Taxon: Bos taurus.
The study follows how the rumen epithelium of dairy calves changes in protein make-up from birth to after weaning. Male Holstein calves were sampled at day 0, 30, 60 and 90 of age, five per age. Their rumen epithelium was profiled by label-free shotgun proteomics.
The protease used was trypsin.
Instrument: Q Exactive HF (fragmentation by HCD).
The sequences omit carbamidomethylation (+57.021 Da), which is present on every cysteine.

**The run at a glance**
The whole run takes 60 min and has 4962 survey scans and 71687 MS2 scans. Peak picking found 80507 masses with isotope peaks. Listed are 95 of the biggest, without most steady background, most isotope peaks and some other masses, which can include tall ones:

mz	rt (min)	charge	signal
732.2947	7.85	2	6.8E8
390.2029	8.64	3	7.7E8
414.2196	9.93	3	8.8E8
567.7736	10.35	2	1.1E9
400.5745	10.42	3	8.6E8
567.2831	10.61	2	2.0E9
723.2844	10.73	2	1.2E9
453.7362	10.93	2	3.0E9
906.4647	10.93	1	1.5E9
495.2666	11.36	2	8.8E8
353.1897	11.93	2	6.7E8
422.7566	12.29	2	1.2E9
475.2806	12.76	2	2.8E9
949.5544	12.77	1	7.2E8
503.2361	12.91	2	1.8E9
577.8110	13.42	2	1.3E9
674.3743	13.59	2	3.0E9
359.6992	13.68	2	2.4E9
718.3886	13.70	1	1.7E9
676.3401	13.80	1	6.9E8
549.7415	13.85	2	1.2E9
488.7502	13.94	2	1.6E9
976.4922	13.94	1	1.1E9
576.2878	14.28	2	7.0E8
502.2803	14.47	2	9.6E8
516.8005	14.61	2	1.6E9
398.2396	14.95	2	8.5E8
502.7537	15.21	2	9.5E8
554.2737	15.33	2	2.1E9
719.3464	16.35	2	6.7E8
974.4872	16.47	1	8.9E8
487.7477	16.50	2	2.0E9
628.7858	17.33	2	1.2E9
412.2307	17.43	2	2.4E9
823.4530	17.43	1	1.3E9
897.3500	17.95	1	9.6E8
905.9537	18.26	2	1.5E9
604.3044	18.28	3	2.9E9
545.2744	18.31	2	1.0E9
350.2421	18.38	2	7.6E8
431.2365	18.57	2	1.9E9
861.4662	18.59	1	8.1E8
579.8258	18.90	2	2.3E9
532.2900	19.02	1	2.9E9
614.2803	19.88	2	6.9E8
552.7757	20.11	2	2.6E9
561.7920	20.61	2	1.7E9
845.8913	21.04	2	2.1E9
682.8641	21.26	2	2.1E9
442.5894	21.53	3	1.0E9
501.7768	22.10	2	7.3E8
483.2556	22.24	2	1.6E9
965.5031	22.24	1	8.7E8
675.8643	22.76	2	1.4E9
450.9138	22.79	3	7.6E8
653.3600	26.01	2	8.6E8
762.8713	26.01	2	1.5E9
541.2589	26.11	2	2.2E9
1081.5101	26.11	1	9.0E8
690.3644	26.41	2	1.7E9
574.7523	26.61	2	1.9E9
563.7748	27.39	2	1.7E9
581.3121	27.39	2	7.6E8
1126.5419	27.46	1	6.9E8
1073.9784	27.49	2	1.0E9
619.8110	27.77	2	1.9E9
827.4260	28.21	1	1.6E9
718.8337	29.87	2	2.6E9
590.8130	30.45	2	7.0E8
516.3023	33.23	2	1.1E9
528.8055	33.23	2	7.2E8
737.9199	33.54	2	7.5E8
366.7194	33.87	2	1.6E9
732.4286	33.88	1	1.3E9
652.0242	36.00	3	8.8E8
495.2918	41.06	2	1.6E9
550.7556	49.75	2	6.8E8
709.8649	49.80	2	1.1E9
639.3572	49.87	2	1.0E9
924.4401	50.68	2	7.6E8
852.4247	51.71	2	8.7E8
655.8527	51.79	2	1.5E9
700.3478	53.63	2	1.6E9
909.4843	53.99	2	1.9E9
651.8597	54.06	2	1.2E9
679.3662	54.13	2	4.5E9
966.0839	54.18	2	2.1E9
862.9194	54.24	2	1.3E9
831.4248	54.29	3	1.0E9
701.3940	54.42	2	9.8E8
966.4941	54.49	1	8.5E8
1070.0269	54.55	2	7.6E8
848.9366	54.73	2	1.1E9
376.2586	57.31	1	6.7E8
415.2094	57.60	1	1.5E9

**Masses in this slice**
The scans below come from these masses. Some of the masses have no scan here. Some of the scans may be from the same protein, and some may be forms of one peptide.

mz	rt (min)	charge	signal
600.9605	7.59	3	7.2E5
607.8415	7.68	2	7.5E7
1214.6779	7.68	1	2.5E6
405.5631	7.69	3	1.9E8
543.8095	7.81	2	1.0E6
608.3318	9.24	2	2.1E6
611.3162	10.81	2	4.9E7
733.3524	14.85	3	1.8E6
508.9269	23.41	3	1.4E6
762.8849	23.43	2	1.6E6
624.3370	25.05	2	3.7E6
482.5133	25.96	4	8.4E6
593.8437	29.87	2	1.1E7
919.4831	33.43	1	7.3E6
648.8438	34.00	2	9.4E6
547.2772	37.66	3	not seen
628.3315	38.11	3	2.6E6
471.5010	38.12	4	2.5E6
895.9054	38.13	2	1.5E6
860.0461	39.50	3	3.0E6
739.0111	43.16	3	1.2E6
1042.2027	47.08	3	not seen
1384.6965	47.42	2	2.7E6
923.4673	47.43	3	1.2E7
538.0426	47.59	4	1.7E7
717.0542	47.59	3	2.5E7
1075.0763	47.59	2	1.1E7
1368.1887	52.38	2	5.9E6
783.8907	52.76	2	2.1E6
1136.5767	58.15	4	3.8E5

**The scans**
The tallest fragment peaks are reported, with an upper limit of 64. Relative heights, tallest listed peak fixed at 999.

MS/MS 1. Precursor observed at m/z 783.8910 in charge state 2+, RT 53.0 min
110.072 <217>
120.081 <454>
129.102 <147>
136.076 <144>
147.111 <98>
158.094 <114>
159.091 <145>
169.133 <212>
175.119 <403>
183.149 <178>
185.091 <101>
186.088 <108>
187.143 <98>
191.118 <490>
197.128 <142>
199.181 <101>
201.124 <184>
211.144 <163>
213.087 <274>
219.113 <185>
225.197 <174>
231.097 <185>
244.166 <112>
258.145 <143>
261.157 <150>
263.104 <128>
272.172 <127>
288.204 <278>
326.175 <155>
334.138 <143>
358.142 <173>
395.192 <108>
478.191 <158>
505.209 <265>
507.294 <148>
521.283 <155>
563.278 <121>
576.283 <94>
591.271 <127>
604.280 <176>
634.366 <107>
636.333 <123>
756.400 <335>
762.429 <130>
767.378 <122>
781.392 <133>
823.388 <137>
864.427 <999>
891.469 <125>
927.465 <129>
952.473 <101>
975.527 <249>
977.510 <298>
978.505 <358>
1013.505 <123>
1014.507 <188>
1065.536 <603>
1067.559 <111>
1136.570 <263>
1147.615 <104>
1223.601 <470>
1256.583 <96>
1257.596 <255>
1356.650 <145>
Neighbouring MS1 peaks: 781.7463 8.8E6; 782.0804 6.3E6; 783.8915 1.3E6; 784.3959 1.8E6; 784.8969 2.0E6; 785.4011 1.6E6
Hits:
1. ETISASSEQLAQFR 0.99
Peak assignments:
1065.536  y9+
1223.601  y11+
120.081  Imm-F
175.119  y1+
978.505  y8+
213.087  b2-H2O+
1136.570  y10+
231.097  b2+
521.283  y4+
326.175  b3-H2O+
762.429  y6+
891.469  y7+
158.094  y1-NH3+
634.366  y5+

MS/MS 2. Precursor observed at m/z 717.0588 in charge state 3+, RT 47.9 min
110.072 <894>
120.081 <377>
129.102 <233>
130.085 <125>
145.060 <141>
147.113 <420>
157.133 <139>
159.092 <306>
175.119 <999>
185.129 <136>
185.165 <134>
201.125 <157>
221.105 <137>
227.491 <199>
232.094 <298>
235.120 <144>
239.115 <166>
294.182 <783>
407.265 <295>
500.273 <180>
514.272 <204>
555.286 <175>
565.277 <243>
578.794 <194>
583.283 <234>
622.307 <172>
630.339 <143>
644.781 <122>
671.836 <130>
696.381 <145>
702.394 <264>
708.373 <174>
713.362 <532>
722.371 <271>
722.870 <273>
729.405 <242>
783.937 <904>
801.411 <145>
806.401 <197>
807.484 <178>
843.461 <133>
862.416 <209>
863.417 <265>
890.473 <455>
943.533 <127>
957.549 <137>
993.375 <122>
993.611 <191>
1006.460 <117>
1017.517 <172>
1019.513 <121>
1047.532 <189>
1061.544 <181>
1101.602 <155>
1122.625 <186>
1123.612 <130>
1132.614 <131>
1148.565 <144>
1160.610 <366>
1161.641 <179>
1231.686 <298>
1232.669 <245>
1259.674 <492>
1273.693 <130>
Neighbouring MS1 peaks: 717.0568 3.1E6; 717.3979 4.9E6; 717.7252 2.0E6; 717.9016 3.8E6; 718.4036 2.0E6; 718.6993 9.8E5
Hits:
1. SGSLTHPPLHESVTWIIFK 0.99
Peak assignments:
783.937  y13++
110.072  Imm-H
294.182  y2+
713.362  b14-H2O++
1259.674  y10+
890.473  b9+
147.113  y1+
120.081  Imm-F
159.092  Imm-W
232.094  b3+
407.265  y3+
722.870  b14++ M+1
722.371  b14++
565.277  b6-H2O+
583.283  b6+
129.102  y1-H2O+
514.272  b10++
806.401  b15-H2O++
578.794  b11++
1122.625  y9+
807.484  y6+
555.286  a6+
622.307  b12++
239.115  int TH
201.125  int SL
235.120  int HP
630.339  y10++
145.060  b2+
221.105  int TH-H2O
843.461  y14-H2O++
671.836  b13++
130.085  y1-NH3+

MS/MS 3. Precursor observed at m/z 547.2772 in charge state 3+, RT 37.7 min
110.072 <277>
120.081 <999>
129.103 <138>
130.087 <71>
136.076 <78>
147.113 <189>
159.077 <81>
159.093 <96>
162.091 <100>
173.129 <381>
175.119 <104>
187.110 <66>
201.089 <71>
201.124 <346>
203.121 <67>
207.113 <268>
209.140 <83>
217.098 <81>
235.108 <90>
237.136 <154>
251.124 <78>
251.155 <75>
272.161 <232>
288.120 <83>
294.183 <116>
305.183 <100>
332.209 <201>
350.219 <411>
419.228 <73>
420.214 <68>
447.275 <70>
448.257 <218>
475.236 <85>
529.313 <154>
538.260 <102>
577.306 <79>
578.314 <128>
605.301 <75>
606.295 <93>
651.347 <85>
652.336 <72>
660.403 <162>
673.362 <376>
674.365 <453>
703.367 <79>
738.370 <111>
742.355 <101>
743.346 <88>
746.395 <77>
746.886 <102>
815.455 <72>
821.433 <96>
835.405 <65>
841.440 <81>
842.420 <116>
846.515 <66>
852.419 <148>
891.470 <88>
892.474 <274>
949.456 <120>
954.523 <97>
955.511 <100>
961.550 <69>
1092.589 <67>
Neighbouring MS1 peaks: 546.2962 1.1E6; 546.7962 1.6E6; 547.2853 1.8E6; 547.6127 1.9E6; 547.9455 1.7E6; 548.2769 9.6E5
Hits:
1. FSAELHLVHWN[Deamidated]SAK 0.85
Peak assignments:
120.081  Imm-F
350.219  int HLV
201.124  y2-NH3+
110.072  Imm-H
207.113  a2+
147.113  y1+
129.103  y1-H2O+
842.420  y7+
738.370  b13-H2O++
746.886  y13++
538.260  y9-NH3++
955.511  y8+
305.183  y3+
159.093  Imm-W
606.295  y5+
235.108  b2+
743.346  y6+
288.120  int SAE
217.098  b2-H2O+
703.367  y12++
130.087  y1-NH3+
420.214  y4+

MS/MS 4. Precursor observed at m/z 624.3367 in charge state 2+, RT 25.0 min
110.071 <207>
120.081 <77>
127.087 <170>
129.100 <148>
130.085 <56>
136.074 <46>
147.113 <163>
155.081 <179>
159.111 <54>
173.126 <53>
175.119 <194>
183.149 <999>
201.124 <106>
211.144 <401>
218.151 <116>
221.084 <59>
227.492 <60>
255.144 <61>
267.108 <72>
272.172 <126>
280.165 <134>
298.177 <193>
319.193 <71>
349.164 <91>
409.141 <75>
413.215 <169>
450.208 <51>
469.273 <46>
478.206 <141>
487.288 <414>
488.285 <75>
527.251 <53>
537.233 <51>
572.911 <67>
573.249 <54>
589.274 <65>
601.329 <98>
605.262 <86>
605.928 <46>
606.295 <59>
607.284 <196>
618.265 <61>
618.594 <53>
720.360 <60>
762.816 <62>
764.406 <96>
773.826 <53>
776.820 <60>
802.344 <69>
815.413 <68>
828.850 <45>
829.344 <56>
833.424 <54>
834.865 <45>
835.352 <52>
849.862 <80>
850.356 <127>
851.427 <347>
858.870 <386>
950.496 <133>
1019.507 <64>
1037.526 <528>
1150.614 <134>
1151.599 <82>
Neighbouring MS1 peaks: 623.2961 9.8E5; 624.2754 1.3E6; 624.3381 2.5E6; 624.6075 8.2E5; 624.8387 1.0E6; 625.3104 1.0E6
Hits:
1. PLSVSYNPATAK 0.99
Peak assignments:
183.149  a2+
1037.526  y10+
487.288  y5+
211.144  b2+
851.427  y8+
298.177  b3+
147.113  y1+
280.165  b3-H2O+
1150.614  y11+
950.496  y9+
218.151  y2+
201.124  y2-NH3+
601.329  y6+
1019.507  y10-H2O+
130.085  y1-NH3+
833.424  y8-H2O+
469.273  y5-H2O+
136.074  Imm-Y

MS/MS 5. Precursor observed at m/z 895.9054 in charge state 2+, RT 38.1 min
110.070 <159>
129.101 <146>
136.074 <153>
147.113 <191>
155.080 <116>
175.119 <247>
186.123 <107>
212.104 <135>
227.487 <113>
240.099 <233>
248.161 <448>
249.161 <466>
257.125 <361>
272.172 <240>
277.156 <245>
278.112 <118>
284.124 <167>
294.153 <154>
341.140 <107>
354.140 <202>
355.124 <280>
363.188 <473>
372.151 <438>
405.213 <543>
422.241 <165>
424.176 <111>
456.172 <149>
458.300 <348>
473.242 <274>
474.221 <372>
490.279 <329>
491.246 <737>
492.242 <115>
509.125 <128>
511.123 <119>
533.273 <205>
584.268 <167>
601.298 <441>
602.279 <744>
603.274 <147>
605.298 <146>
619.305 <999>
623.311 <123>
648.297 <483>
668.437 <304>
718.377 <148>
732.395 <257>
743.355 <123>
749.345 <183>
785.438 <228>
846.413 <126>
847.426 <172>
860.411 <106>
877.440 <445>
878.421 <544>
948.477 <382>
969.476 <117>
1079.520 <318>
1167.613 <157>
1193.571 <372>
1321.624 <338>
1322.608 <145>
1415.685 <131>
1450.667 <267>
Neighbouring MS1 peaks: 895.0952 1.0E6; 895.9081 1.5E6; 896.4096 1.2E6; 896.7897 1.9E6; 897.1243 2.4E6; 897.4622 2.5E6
Hits:
1. GPGEEQNMTEIDAFPR 0.99
Peak assignments:
372.151  int EQN
948.477  y8+
1193.571  y10+
1321.624  y11+
490.279  y4+
1079.520  y9+
1450.667  y12+
175.119  y1+
272.172  y2+
354.140  int EQN-H2O
847.426  y7+
284.124  int PGE
605.298  y5+
212.104  b3+
155.080  b2+
341.140  b4+

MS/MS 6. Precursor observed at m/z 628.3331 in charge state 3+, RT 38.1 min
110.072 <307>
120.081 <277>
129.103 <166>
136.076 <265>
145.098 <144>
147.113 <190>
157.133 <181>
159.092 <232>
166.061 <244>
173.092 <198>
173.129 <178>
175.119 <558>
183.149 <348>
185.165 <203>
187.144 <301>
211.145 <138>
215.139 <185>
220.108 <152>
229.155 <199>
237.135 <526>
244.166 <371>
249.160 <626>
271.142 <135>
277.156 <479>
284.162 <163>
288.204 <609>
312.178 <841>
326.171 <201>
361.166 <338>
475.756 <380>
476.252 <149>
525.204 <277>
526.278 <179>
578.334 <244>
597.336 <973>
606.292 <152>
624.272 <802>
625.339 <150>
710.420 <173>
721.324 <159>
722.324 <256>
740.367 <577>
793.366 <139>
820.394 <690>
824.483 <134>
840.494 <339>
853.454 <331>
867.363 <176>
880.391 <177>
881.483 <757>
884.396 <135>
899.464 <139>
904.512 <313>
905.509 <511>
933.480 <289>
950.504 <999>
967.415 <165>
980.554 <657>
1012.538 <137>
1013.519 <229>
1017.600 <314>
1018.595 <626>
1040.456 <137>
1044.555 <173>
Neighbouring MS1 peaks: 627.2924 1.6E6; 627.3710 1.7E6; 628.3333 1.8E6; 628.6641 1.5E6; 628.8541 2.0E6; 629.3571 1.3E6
Hits:
1. GSQHDVPVIPLDVVDHR 0.99
Peak assignments:
950.504  y8+
312.178  y2+
624.272  b6+
820.394  b8+
740.367  y6+
175.119  y1+
475.756  y8++
361.166  b7++
853.454  y7+
110.072  Imm-H
933.480  b9+
525.204  b5+
326.171  int PLD
526.278  y4+
721.324  b7+
625.339  y5+
Further peaks fit a co-eluting peptide: IYVGNLPPDIR, 2+, precursor 628.85. Ions: b2+ 277.156, y2+ 288.204, y5+ 597.336, y6+ 710.420, y8+ 881.483, y9+ 980.554

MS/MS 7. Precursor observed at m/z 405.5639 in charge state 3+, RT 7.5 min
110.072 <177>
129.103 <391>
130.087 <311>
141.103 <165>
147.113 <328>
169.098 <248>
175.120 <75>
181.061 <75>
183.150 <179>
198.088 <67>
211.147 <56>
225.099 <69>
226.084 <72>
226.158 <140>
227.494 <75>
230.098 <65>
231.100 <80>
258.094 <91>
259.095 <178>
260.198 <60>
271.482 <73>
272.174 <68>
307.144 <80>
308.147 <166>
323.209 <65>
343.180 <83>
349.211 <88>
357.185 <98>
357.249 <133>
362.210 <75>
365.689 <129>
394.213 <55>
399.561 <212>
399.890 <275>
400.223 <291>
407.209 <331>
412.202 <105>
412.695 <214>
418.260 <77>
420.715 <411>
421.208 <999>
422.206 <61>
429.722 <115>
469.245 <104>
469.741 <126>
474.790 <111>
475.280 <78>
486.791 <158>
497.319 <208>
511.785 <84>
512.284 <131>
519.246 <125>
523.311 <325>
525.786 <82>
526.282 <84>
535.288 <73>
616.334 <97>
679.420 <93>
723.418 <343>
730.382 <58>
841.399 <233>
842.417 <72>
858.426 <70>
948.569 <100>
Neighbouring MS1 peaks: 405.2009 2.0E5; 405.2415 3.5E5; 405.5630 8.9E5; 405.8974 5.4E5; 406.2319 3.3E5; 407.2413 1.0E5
Hits:
1. QNHRPPQPLK 0.99
Peak assignments:
421.208  b7-NH3++
420.715  b7-H2O++
129.103  y1-H2O+
147.113  y1+
130.087  y1-NH3+
400.223  parent-NH3+++ M+1
399.890  parent-NH3+++
841.399  b7-NH3+
399.561  parent-H2O+++
183.150  int PL-CO
110.072  Imm-H
486.791  y8++
357.249  y3+
365.689  b6++
469.741  b8-NH3++
519.246  b4-NH3+
429.722  b7++
469.245  b8-H2O++
679.420  y6+
526.282  b9-NH3++
525.786  b9-H2O++
418.260  y7++
226.084  b2-NH3+
858.426  b7+
225.099  b2-H2O+
260.198  y2+
730.382  b6+
211.147  int PL

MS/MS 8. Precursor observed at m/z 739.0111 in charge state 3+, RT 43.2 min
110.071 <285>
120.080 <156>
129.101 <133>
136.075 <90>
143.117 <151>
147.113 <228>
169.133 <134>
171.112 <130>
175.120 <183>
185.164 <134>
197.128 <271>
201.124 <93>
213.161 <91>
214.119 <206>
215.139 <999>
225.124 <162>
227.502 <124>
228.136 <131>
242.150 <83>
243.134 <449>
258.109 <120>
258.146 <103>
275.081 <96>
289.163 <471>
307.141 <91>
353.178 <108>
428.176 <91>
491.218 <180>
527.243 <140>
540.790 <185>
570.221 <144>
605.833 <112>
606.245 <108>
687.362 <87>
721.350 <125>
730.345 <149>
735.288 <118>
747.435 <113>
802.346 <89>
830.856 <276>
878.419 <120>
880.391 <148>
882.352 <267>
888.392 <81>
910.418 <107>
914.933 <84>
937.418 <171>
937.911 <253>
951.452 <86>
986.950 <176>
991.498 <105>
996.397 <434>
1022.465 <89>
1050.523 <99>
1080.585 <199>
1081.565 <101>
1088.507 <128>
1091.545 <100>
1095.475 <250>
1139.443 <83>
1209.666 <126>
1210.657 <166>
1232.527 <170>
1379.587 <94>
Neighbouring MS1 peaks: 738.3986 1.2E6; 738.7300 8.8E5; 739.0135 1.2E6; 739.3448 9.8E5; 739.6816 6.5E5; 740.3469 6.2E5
Hits:
1. EIVNVGHSFHVNFEDSDNR 0.99
Peak assignments:
215.139  a2+
289.163  y2+
243.134  b2+
996.397  y8+
110.071  Imm-H
830.856  y14++
882.352  y7+
1095.475  y9+
214.119  int VN
175.120  y1+
491.218  y4+
986.950  y17++
937.418  y16++
1232.527  y10+
225.124  b2-H2O+
120.080  Imm-F
880.391  y15++
185.164  int IV-CO
735.288  y6+
606.245  y5+
1379.587  y11+
213.161  int IV
802.346  y13++

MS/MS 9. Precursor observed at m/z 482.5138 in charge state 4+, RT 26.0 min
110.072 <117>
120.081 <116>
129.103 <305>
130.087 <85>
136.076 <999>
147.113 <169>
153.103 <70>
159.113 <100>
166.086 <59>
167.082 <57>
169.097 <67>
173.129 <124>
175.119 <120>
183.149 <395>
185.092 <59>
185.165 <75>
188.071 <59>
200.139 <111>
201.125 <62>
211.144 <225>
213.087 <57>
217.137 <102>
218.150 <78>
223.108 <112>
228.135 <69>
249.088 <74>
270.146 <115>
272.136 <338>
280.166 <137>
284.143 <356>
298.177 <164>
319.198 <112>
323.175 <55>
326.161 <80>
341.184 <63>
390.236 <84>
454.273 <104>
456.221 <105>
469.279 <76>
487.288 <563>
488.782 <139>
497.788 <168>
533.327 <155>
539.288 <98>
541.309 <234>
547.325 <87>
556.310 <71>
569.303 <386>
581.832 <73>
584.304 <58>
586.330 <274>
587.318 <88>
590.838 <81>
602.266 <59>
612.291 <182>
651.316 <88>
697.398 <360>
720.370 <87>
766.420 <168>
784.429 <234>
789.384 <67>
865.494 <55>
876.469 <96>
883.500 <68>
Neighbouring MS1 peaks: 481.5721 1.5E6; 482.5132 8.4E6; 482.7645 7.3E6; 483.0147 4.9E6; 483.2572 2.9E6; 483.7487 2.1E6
Relative to scan 4, the neutral mass is about 679.37 Da heavier. Shared peaks include scan 4's y1+, y2+ and y5+.
Hits:
1. RDPSLKPLSVSYN[Ammonia-loss]PATAK 0.75
Peak assignments:
136.076  Imm-Y
487.288  y5+
183.149  int PL-CO
569.303  b5+
697.398  b6+
284.143  y6-NH3++
272.136  b2+
129.103  y1-H2O+
541.309  a5+
211.144  int PL
147.113  y1+
497.788  b9++
298.177  int PSL
488.782  b9-H2O++
280.166  int PSL-H2O
270.146  int PAT
319.198  y3+
200.139  y2-H2O+
456.221  b4+
454.273  b8++
547.325  b10++
130.087  y1-NH3+
390.236  y4+
590.838  b11++
218.150  y2+
469.279  y5-H2O+
581.832  b11-H2O++
169.097  int PA
341.184  int PATA
201.125  y2-NH3+
185.092  int PS
584.304  y6+
213.087  int DP
167.082  int PS-H2O

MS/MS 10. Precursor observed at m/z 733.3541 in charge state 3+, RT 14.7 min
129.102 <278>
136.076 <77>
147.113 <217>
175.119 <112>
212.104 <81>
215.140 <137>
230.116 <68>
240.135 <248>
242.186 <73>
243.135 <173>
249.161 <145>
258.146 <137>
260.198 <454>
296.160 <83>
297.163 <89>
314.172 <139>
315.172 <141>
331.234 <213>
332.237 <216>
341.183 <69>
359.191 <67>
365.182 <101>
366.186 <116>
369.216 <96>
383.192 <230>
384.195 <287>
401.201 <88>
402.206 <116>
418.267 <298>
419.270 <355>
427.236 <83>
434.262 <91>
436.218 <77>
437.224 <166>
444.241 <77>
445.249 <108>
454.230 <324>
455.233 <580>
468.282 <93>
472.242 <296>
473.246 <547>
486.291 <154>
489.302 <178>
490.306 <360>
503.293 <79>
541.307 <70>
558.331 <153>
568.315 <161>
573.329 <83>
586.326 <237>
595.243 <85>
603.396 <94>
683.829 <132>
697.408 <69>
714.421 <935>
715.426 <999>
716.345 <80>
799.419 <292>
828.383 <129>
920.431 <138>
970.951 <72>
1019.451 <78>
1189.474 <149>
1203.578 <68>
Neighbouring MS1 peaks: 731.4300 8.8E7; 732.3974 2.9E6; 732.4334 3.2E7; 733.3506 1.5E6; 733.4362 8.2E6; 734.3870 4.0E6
Hits:
1. EKTPSPKEEDEEPESPLEK 0.85
Peak assignments:
799.419  y7+
129.102  y1-H2O+
240.135  b2-H2O+
147.113  y1+
486.291  y4+
920.431  y16++
258.146  b2+
828.383  y14++
468.282  y4-H2O+
573.329  y5+
970.951  y17++
341.183  b3-H2O+
359.191  b3+

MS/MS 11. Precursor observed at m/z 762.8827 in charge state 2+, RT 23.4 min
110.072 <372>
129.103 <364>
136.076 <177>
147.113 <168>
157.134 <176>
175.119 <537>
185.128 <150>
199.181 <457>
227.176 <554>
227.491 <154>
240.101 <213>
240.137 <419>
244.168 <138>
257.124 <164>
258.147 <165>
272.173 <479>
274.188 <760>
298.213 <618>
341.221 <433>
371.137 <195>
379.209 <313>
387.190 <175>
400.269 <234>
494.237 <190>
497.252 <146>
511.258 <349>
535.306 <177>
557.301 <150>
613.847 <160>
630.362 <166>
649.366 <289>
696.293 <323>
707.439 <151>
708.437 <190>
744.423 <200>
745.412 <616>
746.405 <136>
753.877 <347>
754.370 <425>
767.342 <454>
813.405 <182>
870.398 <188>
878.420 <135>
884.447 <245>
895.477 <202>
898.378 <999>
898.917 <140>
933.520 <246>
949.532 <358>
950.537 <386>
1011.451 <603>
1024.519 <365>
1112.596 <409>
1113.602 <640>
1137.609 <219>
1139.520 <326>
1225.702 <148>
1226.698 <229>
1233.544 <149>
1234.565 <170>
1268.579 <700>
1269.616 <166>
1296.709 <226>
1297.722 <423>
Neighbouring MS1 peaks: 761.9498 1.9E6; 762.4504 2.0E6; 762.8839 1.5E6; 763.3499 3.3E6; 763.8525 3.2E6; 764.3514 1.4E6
Hits:
1. QQMLEQHLQDVR 0.99
Peak assignments:
274.188  y2+
175.119  y1+
754.370  parent-NH3++
110.072  Imm-H
1024.519  y8+
753.877  parent-H2O++
1137.609  y9+
240.101  b2-NH3+
895.477  y7+
371.137  b3-NH3+
1234.565  b10-NH3+
630.362  y5+
257.124  b2+
Further peaks fit a co-eluting peptide: EKEQLMASDDFGR, 2+, precursor 763.35. Ions: b2+ 258.147, y3+ 379.209, b3+ 387.190, y4+ 494.237, y6+ 696.293, y8+ 898.378, y10+ 1139.520

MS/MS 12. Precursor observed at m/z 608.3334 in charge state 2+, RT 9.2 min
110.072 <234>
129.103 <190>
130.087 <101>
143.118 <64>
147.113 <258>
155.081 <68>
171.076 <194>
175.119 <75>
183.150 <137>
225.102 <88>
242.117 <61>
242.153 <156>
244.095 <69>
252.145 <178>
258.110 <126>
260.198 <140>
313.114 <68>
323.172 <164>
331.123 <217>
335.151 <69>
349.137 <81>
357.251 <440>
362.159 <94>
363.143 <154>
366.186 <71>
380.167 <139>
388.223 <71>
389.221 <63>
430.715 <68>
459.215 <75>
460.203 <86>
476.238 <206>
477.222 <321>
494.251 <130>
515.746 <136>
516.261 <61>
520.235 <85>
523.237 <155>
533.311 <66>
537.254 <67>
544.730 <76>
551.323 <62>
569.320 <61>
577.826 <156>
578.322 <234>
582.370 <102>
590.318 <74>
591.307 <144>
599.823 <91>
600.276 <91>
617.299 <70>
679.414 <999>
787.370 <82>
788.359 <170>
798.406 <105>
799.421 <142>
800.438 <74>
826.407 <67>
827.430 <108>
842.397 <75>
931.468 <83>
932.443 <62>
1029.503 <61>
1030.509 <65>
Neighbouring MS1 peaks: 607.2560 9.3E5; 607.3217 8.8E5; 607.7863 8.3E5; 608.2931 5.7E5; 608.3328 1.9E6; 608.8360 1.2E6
Compared with scan 7, the neutral mass is about 0.98 Da heavier. Recurring here: scan 7's y1+, y2+, y3+ and y6+. Shifted by that mass, divided by the ion's charge: that scan's b6++ to 366.186.
Hits:
1. QNHR[Deamidated]PPQPLK 0.90
Peak assignments:
679.414  y6+
357.251  y3+
147.113  y1+
110.072  Imm-H
129.103  y1-H2O+
323.172  int PPQ
363.143  b3-NH3+
260.198  y2+
380.167  b3+
582.370  y5+
130.087  y1-NH3+
362.159  b3-H2O+
599.823  parent-NH3++
225.102  b2-H2O+
520.235  b4-NH3+
842.397  b7-NH3+
366.186  b6++
537.254  b4+
533.311  int PPQPL

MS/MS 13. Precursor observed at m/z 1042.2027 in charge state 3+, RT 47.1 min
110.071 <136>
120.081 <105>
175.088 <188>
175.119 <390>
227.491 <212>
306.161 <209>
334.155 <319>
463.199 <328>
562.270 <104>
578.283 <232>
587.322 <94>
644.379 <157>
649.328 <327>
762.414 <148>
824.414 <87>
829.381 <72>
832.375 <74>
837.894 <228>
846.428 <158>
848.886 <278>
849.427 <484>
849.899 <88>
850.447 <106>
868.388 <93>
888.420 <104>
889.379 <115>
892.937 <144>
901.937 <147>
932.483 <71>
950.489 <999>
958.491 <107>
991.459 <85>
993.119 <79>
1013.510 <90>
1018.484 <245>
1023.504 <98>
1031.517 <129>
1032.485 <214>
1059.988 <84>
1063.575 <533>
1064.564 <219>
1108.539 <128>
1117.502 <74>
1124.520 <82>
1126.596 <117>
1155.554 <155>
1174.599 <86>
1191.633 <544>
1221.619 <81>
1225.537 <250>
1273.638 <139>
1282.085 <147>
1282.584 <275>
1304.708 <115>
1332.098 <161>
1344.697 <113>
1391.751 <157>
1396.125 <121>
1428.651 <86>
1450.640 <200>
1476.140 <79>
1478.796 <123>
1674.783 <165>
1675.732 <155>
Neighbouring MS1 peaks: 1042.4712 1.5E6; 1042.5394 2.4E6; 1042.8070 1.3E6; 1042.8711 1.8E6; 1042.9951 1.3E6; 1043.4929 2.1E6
Hits:
1. LDKFAAEHTIFASNTSSLQITSLANSTTR 0.99
Peak assignments:
950.489  y9+
1191.633  y11+
1063.575  y10+
175.119  y1+
649.328  y6+
578.283  y5+
1391.751  y13+
762.414  y7+
901.937  b17-H2O++
1273.638  b11+
110.071  Imm-H
1031.517  b19++
1478.796  y14+
1126.596  b10+
1304.708  y12+
1344.697  b12+
958.491  b18-H2O++
120.081  Imm-F
587.322  y11-H2O++
1013.510  b9+
1174.599  y11-NH3+
932.483  y9-H2O+

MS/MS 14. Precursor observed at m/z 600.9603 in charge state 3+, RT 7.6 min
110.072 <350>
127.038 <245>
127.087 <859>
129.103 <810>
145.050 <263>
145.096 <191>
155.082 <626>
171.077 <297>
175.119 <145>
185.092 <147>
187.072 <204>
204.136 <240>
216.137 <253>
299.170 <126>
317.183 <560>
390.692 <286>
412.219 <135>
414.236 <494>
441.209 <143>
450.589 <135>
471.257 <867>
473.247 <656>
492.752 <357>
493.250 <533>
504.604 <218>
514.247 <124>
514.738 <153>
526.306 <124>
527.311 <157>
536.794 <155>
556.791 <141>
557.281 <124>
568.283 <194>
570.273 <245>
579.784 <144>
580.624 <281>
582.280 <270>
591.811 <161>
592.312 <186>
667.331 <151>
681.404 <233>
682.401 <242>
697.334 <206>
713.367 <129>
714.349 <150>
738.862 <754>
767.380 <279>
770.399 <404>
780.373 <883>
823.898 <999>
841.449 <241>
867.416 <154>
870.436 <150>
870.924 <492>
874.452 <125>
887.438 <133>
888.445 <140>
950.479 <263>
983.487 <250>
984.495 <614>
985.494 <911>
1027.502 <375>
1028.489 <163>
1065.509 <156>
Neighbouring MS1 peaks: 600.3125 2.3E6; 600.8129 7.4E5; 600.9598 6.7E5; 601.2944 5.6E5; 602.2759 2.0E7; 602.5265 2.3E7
Hits:
1. GPP[Oxidation]GP[Oxidation]P[Oxidation]GKDGLP[Oxidation]GHP[Oxidation]GQR 0.75
Peak assignments:
823.898  y16++
780.373  y7+
127.087  a2+
738.862  y14++
473.247  y4+
155.082  b2+
414.236  int KDGL
110.072  Imm-H
390.692  y7++
767.380  y15++
950.479  y9+
1065.509  y10+
667.331  y6+
175.119  y1+
412.219  int P[Oxidation]P[Oxidation]GK
299.170  int P[Oxidation]GK

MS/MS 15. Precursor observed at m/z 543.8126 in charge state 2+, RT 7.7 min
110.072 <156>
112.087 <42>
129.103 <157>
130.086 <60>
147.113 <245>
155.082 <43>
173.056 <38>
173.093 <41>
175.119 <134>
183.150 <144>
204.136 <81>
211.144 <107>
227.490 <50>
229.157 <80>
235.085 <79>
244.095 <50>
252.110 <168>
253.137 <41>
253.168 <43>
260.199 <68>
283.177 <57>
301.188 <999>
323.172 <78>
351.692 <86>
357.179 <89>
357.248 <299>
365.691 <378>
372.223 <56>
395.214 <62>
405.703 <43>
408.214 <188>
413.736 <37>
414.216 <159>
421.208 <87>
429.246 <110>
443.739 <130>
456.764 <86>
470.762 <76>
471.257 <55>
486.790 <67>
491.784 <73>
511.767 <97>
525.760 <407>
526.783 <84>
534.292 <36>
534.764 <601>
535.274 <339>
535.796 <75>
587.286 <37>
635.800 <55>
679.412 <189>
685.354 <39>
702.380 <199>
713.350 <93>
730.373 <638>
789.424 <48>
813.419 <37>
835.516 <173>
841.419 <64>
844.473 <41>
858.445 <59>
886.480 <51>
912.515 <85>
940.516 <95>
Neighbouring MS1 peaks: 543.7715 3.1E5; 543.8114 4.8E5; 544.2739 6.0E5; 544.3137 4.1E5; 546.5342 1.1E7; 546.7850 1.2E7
Relative to scan 7, the neutral mass is about 128.06 Da lighter. Shared peaks include that scan's y1+, y2+, y3+, y6+ and y8++. Moved by the same mass, divided by the ion's charge: scan 7's b7+ to 730.373 (b6+ here), b7++ to 365.691 (b6++ here).
Hits:
1. NHRPPQPLK 0.99
Peak assignments:
730.373  b6+
365.691  b6++
357.248  y3+
147.113  y1+
702.380  a6+
679.412  y6+
408.214  b3+
835.516  y7+
252.110  b2+
414.216  b7++
129.103  y1-H2O+
110.072  Imm-H
940.516  b8+
713.350  b6-NH3+
357.179  b6-NH3++
912.515  a8+
235.085  b2-NH3+
323.172  int PPQ
470.762  b8++
260.199  y2+
486.790  y8++
130.086  y1-NH3+
405.703  b7-NH3++
112.087  Imm-R-NH3
253.137  b4++

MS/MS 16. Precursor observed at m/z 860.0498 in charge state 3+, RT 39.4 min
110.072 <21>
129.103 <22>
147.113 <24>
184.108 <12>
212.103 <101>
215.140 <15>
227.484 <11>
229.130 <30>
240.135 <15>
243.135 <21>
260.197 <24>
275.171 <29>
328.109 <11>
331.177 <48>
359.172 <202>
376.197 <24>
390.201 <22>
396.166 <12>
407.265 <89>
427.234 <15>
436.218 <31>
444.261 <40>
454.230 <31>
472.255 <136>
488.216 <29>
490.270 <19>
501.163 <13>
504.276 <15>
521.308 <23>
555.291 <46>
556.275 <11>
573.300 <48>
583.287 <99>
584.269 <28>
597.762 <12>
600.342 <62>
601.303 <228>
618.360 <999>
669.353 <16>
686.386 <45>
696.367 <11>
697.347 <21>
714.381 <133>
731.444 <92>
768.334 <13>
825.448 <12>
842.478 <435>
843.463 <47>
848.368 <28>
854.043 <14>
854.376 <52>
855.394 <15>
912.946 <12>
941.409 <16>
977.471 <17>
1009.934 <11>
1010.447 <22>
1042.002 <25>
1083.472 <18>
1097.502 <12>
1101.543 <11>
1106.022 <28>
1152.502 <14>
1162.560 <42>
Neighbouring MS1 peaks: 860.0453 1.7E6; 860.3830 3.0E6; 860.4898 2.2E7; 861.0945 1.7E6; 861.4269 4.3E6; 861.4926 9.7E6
Hits:
1. QFHFHWGITDDCGSEHLVDGAK + a sodium ion in place of a proton (+21.982 Da) (site open) 0.40
Peak assignments:
854.376  parent-NH3+++
275.171  y3+
848.368  y16++
147.113  y1+
129.103  y1-H2O+
390.201  y4+
110.072  Imm-H
1083.472  y19++
977.471  y9+
941.409  y17++
854.043  parent-H2O+++
768.334  y20+++
396.166  b3-NH3+
597.762  y11++
1009.934  y18++

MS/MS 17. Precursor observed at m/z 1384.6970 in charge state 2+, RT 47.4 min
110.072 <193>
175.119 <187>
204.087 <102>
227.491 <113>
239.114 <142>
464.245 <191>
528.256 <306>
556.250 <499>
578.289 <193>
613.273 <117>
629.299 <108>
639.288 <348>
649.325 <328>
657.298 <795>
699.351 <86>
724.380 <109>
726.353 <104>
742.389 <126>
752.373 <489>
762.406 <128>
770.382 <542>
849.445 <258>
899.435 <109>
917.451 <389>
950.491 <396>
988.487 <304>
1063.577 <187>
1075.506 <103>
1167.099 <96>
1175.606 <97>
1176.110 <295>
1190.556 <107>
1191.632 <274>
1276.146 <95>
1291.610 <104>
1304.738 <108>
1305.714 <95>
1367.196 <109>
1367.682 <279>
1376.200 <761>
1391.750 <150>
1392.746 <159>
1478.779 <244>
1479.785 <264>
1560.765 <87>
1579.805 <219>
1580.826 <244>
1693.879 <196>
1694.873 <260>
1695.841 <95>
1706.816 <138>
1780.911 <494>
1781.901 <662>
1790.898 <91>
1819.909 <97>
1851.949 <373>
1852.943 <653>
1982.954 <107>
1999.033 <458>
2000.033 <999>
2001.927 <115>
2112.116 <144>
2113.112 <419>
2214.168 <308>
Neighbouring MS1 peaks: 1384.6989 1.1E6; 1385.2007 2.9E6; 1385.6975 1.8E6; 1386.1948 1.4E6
Compared with scan 13, the neutral mass is about 356.21 Da lighter. Recurring here: that scan's y5+, y6+, y7+, y9+, y10+, y11+, y13+ and y14+. Moved by the same mass: scan 13's b9+ to 657.298 (b6+ here), b10+ to 770.382 (b7+ here), b11+ to 917.451 (b8+ here), b12+ to 988.487 (b9+ here).
Hits:
1. FAAEHTIFASNTSSLQITSLANSTTR 0.99
Peak assignments:
2000.033  y19+ M+1
657.298  b6+
1376.200  parent-NH3++
1781.901  y17+ M+1
1852.943  y18+ M+1
770.382  b7+
556.250  b5+
1780.911  y17+
752.373  b7-H2O+
1999.033  y19+
950.491  y9+
917.451  b8+
1851.949  y18+
639.288  b6-H2O+
649.325  y6+
528.256  a5+
988.487  b9+
1191.632  y11+
1479.785  y14+ M+1
1694.873  y16+ M+1
849.445  y8+
1478.779  y14+
1693.879  y16+
578.289  y5+
110.072  Imm-H
464.245  y4+
1063.577  y10+
175.119  y1+
1392.746  y13+ M+1
1391.750  y13+
2112.116  y20+
239.114  int HT
762.406  y7+
742.389  a7+
899.435  b8-H2O+
629.299  a6+
1075.506  b10+
1175.606  y22++
1167.099  y22-NH3++

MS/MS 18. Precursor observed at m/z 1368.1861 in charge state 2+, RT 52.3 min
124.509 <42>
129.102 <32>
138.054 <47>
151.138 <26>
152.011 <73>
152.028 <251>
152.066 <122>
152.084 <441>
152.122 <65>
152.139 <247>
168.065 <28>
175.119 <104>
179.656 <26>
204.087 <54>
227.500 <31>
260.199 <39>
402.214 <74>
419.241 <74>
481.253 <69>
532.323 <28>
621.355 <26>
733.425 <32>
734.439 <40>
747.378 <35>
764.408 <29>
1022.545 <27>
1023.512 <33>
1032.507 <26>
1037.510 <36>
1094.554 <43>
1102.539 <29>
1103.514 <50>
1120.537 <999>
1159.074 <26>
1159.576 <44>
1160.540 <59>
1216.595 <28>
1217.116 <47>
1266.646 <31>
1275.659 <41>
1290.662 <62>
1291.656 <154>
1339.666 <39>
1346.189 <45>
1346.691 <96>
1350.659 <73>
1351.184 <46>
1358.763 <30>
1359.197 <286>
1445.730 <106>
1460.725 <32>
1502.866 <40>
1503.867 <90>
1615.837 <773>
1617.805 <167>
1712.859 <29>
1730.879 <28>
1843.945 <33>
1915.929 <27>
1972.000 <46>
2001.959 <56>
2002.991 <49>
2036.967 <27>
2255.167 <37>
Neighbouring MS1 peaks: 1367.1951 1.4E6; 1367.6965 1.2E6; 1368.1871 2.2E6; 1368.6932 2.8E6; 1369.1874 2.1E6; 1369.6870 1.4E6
Hits:
1. GPP[Oxidation]GRP[Oxidation]GLP[Oxidation]GADGLP[Oxidation]GPP[Oxidation]GTMLMLPFR 0.35
Peak assignments:
1120.537  b12+
1615.837  y15+
1359.197  parent-H2O++
1445.730  y13+
175.119  y1+
419.241  y3+
402.214  y3-NH3+
481.253  b5+
1290.662  b14+
1160.540  b13-NH3+
1103.514  b12-NH3+
1972.000  y19+
1159.576  b24++ M+1
1275.659  y11+
1339.666  y26++
747.378  b8-NH3+
1460.725  b16+
1102.539  b23++
1712.859  y16-H2O+
764.408  b8+
532.323  y4+
1730.879  y16+
1159.074  b24++

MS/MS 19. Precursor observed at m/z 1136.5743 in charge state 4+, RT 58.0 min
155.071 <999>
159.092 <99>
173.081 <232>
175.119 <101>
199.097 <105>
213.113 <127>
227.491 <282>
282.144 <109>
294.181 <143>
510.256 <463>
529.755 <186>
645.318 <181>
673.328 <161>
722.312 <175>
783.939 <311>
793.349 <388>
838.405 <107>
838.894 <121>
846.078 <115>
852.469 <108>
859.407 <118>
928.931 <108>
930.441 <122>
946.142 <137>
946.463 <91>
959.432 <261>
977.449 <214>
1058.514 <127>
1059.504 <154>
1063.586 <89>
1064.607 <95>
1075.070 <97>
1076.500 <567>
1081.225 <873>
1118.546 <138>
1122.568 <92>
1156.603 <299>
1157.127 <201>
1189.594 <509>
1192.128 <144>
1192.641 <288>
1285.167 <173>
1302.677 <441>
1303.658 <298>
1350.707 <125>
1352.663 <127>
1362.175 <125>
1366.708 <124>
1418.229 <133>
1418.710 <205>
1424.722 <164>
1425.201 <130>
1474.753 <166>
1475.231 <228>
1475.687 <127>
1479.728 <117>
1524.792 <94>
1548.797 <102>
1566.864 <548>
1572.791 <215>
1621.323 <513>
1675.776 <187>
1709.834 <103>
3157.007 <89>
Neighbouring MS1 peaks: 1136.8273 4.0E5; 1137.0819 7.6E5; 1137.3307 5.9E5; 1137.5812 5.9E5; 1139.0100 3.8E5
Hits:
1. APFTNFDPSVLLPPSLDYWAYSGSLTHPPLHESVTWIIFK 0.90
Peak assignments:
1081.225  y28+++
1076.500  b10+
1566.864  y13+
1621.323  y28++
1189.594  b11+
510.256  int PPSLD
1302.677  b12+
793.349  b7+
783.939  y13++
1156.603  y20++
959.432  b9-H2O+
1572.791  y27++
977.449  b9+
722.312  int PFTNFD
1285.167  y22++
1192.128  y21++
294.181  y2+
1058.514  b10-H2O+
1366.708  y23++
1479.728  b14-NH3+
282.144  int PPS
852.469  y14++
159.092  Imm-W
1075.070  y19++

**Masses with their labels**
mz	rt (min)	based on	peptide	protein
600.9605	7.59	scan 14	GPP[Oxidation]GP[Oxidation]P[Oxidation]GKDGLP[Oxidation]GHP[Oxidation]GQR (uncertain)	COL5A1 (or a close relative), if the peptide is right
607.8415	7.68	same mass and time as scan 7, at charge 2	QNHRPPQPLK	a variant or close relative of CA1
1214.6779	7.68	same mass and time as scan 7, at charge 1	QNHRPPQPLK	a variant or close relative of CA1
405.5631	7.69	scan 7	QNHRPPQPLK	a variant or close relative of CA1
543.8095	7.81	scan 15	NHRPPQPLK	a variant or close relative of CA1
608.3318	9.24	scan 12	QNHR[Deamidated]PPQPLK	a variant or close relative of CA1
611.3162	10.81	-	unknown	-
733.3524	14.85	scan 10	EKTPSPKEEDEEPESPLEK	NUCKS1
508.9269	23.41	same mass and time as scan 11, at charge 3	QQMLEQHLQDVR	STAT3
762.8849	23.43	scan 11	QQMLEQHLQDVR	STAT3
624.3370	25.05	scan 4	PLSVSYNPATAK	CA1
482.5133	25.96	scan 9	RDPSLKPLSVSYN[Ammonia-loss]PATAK (uncertain)	CA1, if the peptide is right
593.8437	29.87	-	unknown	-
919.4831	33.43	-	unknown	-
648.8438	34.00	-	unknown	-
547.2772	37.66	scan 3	FSAELHLVHWN[Deamidated]SAK	CA1
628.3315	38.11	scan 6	GSQHDVPVIPLDVVDHR	CASP6
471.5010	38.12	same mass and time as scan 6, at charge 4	GSQHDVPVIPLDVVDHR	CASP6
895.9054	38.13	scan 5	GPGEEQNMTEIDAFPR	CASP6
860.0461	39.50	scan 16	QFHFHWGITDDCGSEHLVDGAK plus a sodium ion in place of a proton (+21.982 Da), site not determined (only a guess)	CA1, if the peptide is right
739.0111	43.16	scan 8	EIVNVGHSFHVNFEDSDNR	CA1
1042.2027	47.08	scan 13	LDKFAAEHTIFASNTSSLQITSLANSTTR	HADH
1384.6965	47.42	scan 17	FAAEHTIFASNTSSLQITSLANSTTR	HADH
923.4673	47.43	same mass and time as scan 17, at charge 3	FAAEHTIFASNTSSLQITSLANSTTR	HADH
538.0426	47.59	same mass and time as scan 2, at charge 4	SGSLTHPPLHESVTWIIFK	CA1
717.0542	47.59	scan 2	SGSLTHPPLHESVTWIIFK	CA1
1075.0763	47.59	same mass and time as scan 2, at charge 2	SGSLTHPPLHESVTWIIFK	CA1
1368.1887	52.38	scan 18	GPP[Oxidation]GRP[Oxidation]GLP[Oxidation]GADGLP[Oxidation]GPP[Oxidation]GTMLMLPFR (only a guess)	COL5A1, if the peptide is right
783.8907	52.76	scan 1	ETISASSEQLAQFR	a variant or close relative of CA1
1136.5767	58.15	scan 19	APFTNFDPSVLLPPSLDYWAYSGSLTHPPLHESVTWIIFK	CA1

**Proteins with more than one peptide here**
- Scans 1, 2, 3, 4, 7, 8, 12, 15 and 19: 8 peptides of Carbonic anhydrase 1 (CA1, Q1LZA1) or of its close relatives. Scans 9 and 16 may belong here too.
- Scans 5 and 6: 2 peptides of Caspase-6 (CASP6, Q3T0P5). These scans cover residues 12-27 and 165-181 of its 293 residues.
- Scans 13 and 17: 2 peptides of Hydroxyacyl-coenzyme A dehydrogenase, mitochondrial (HADH, F1N338). These scans cover residues 134-162 of its 314 residues.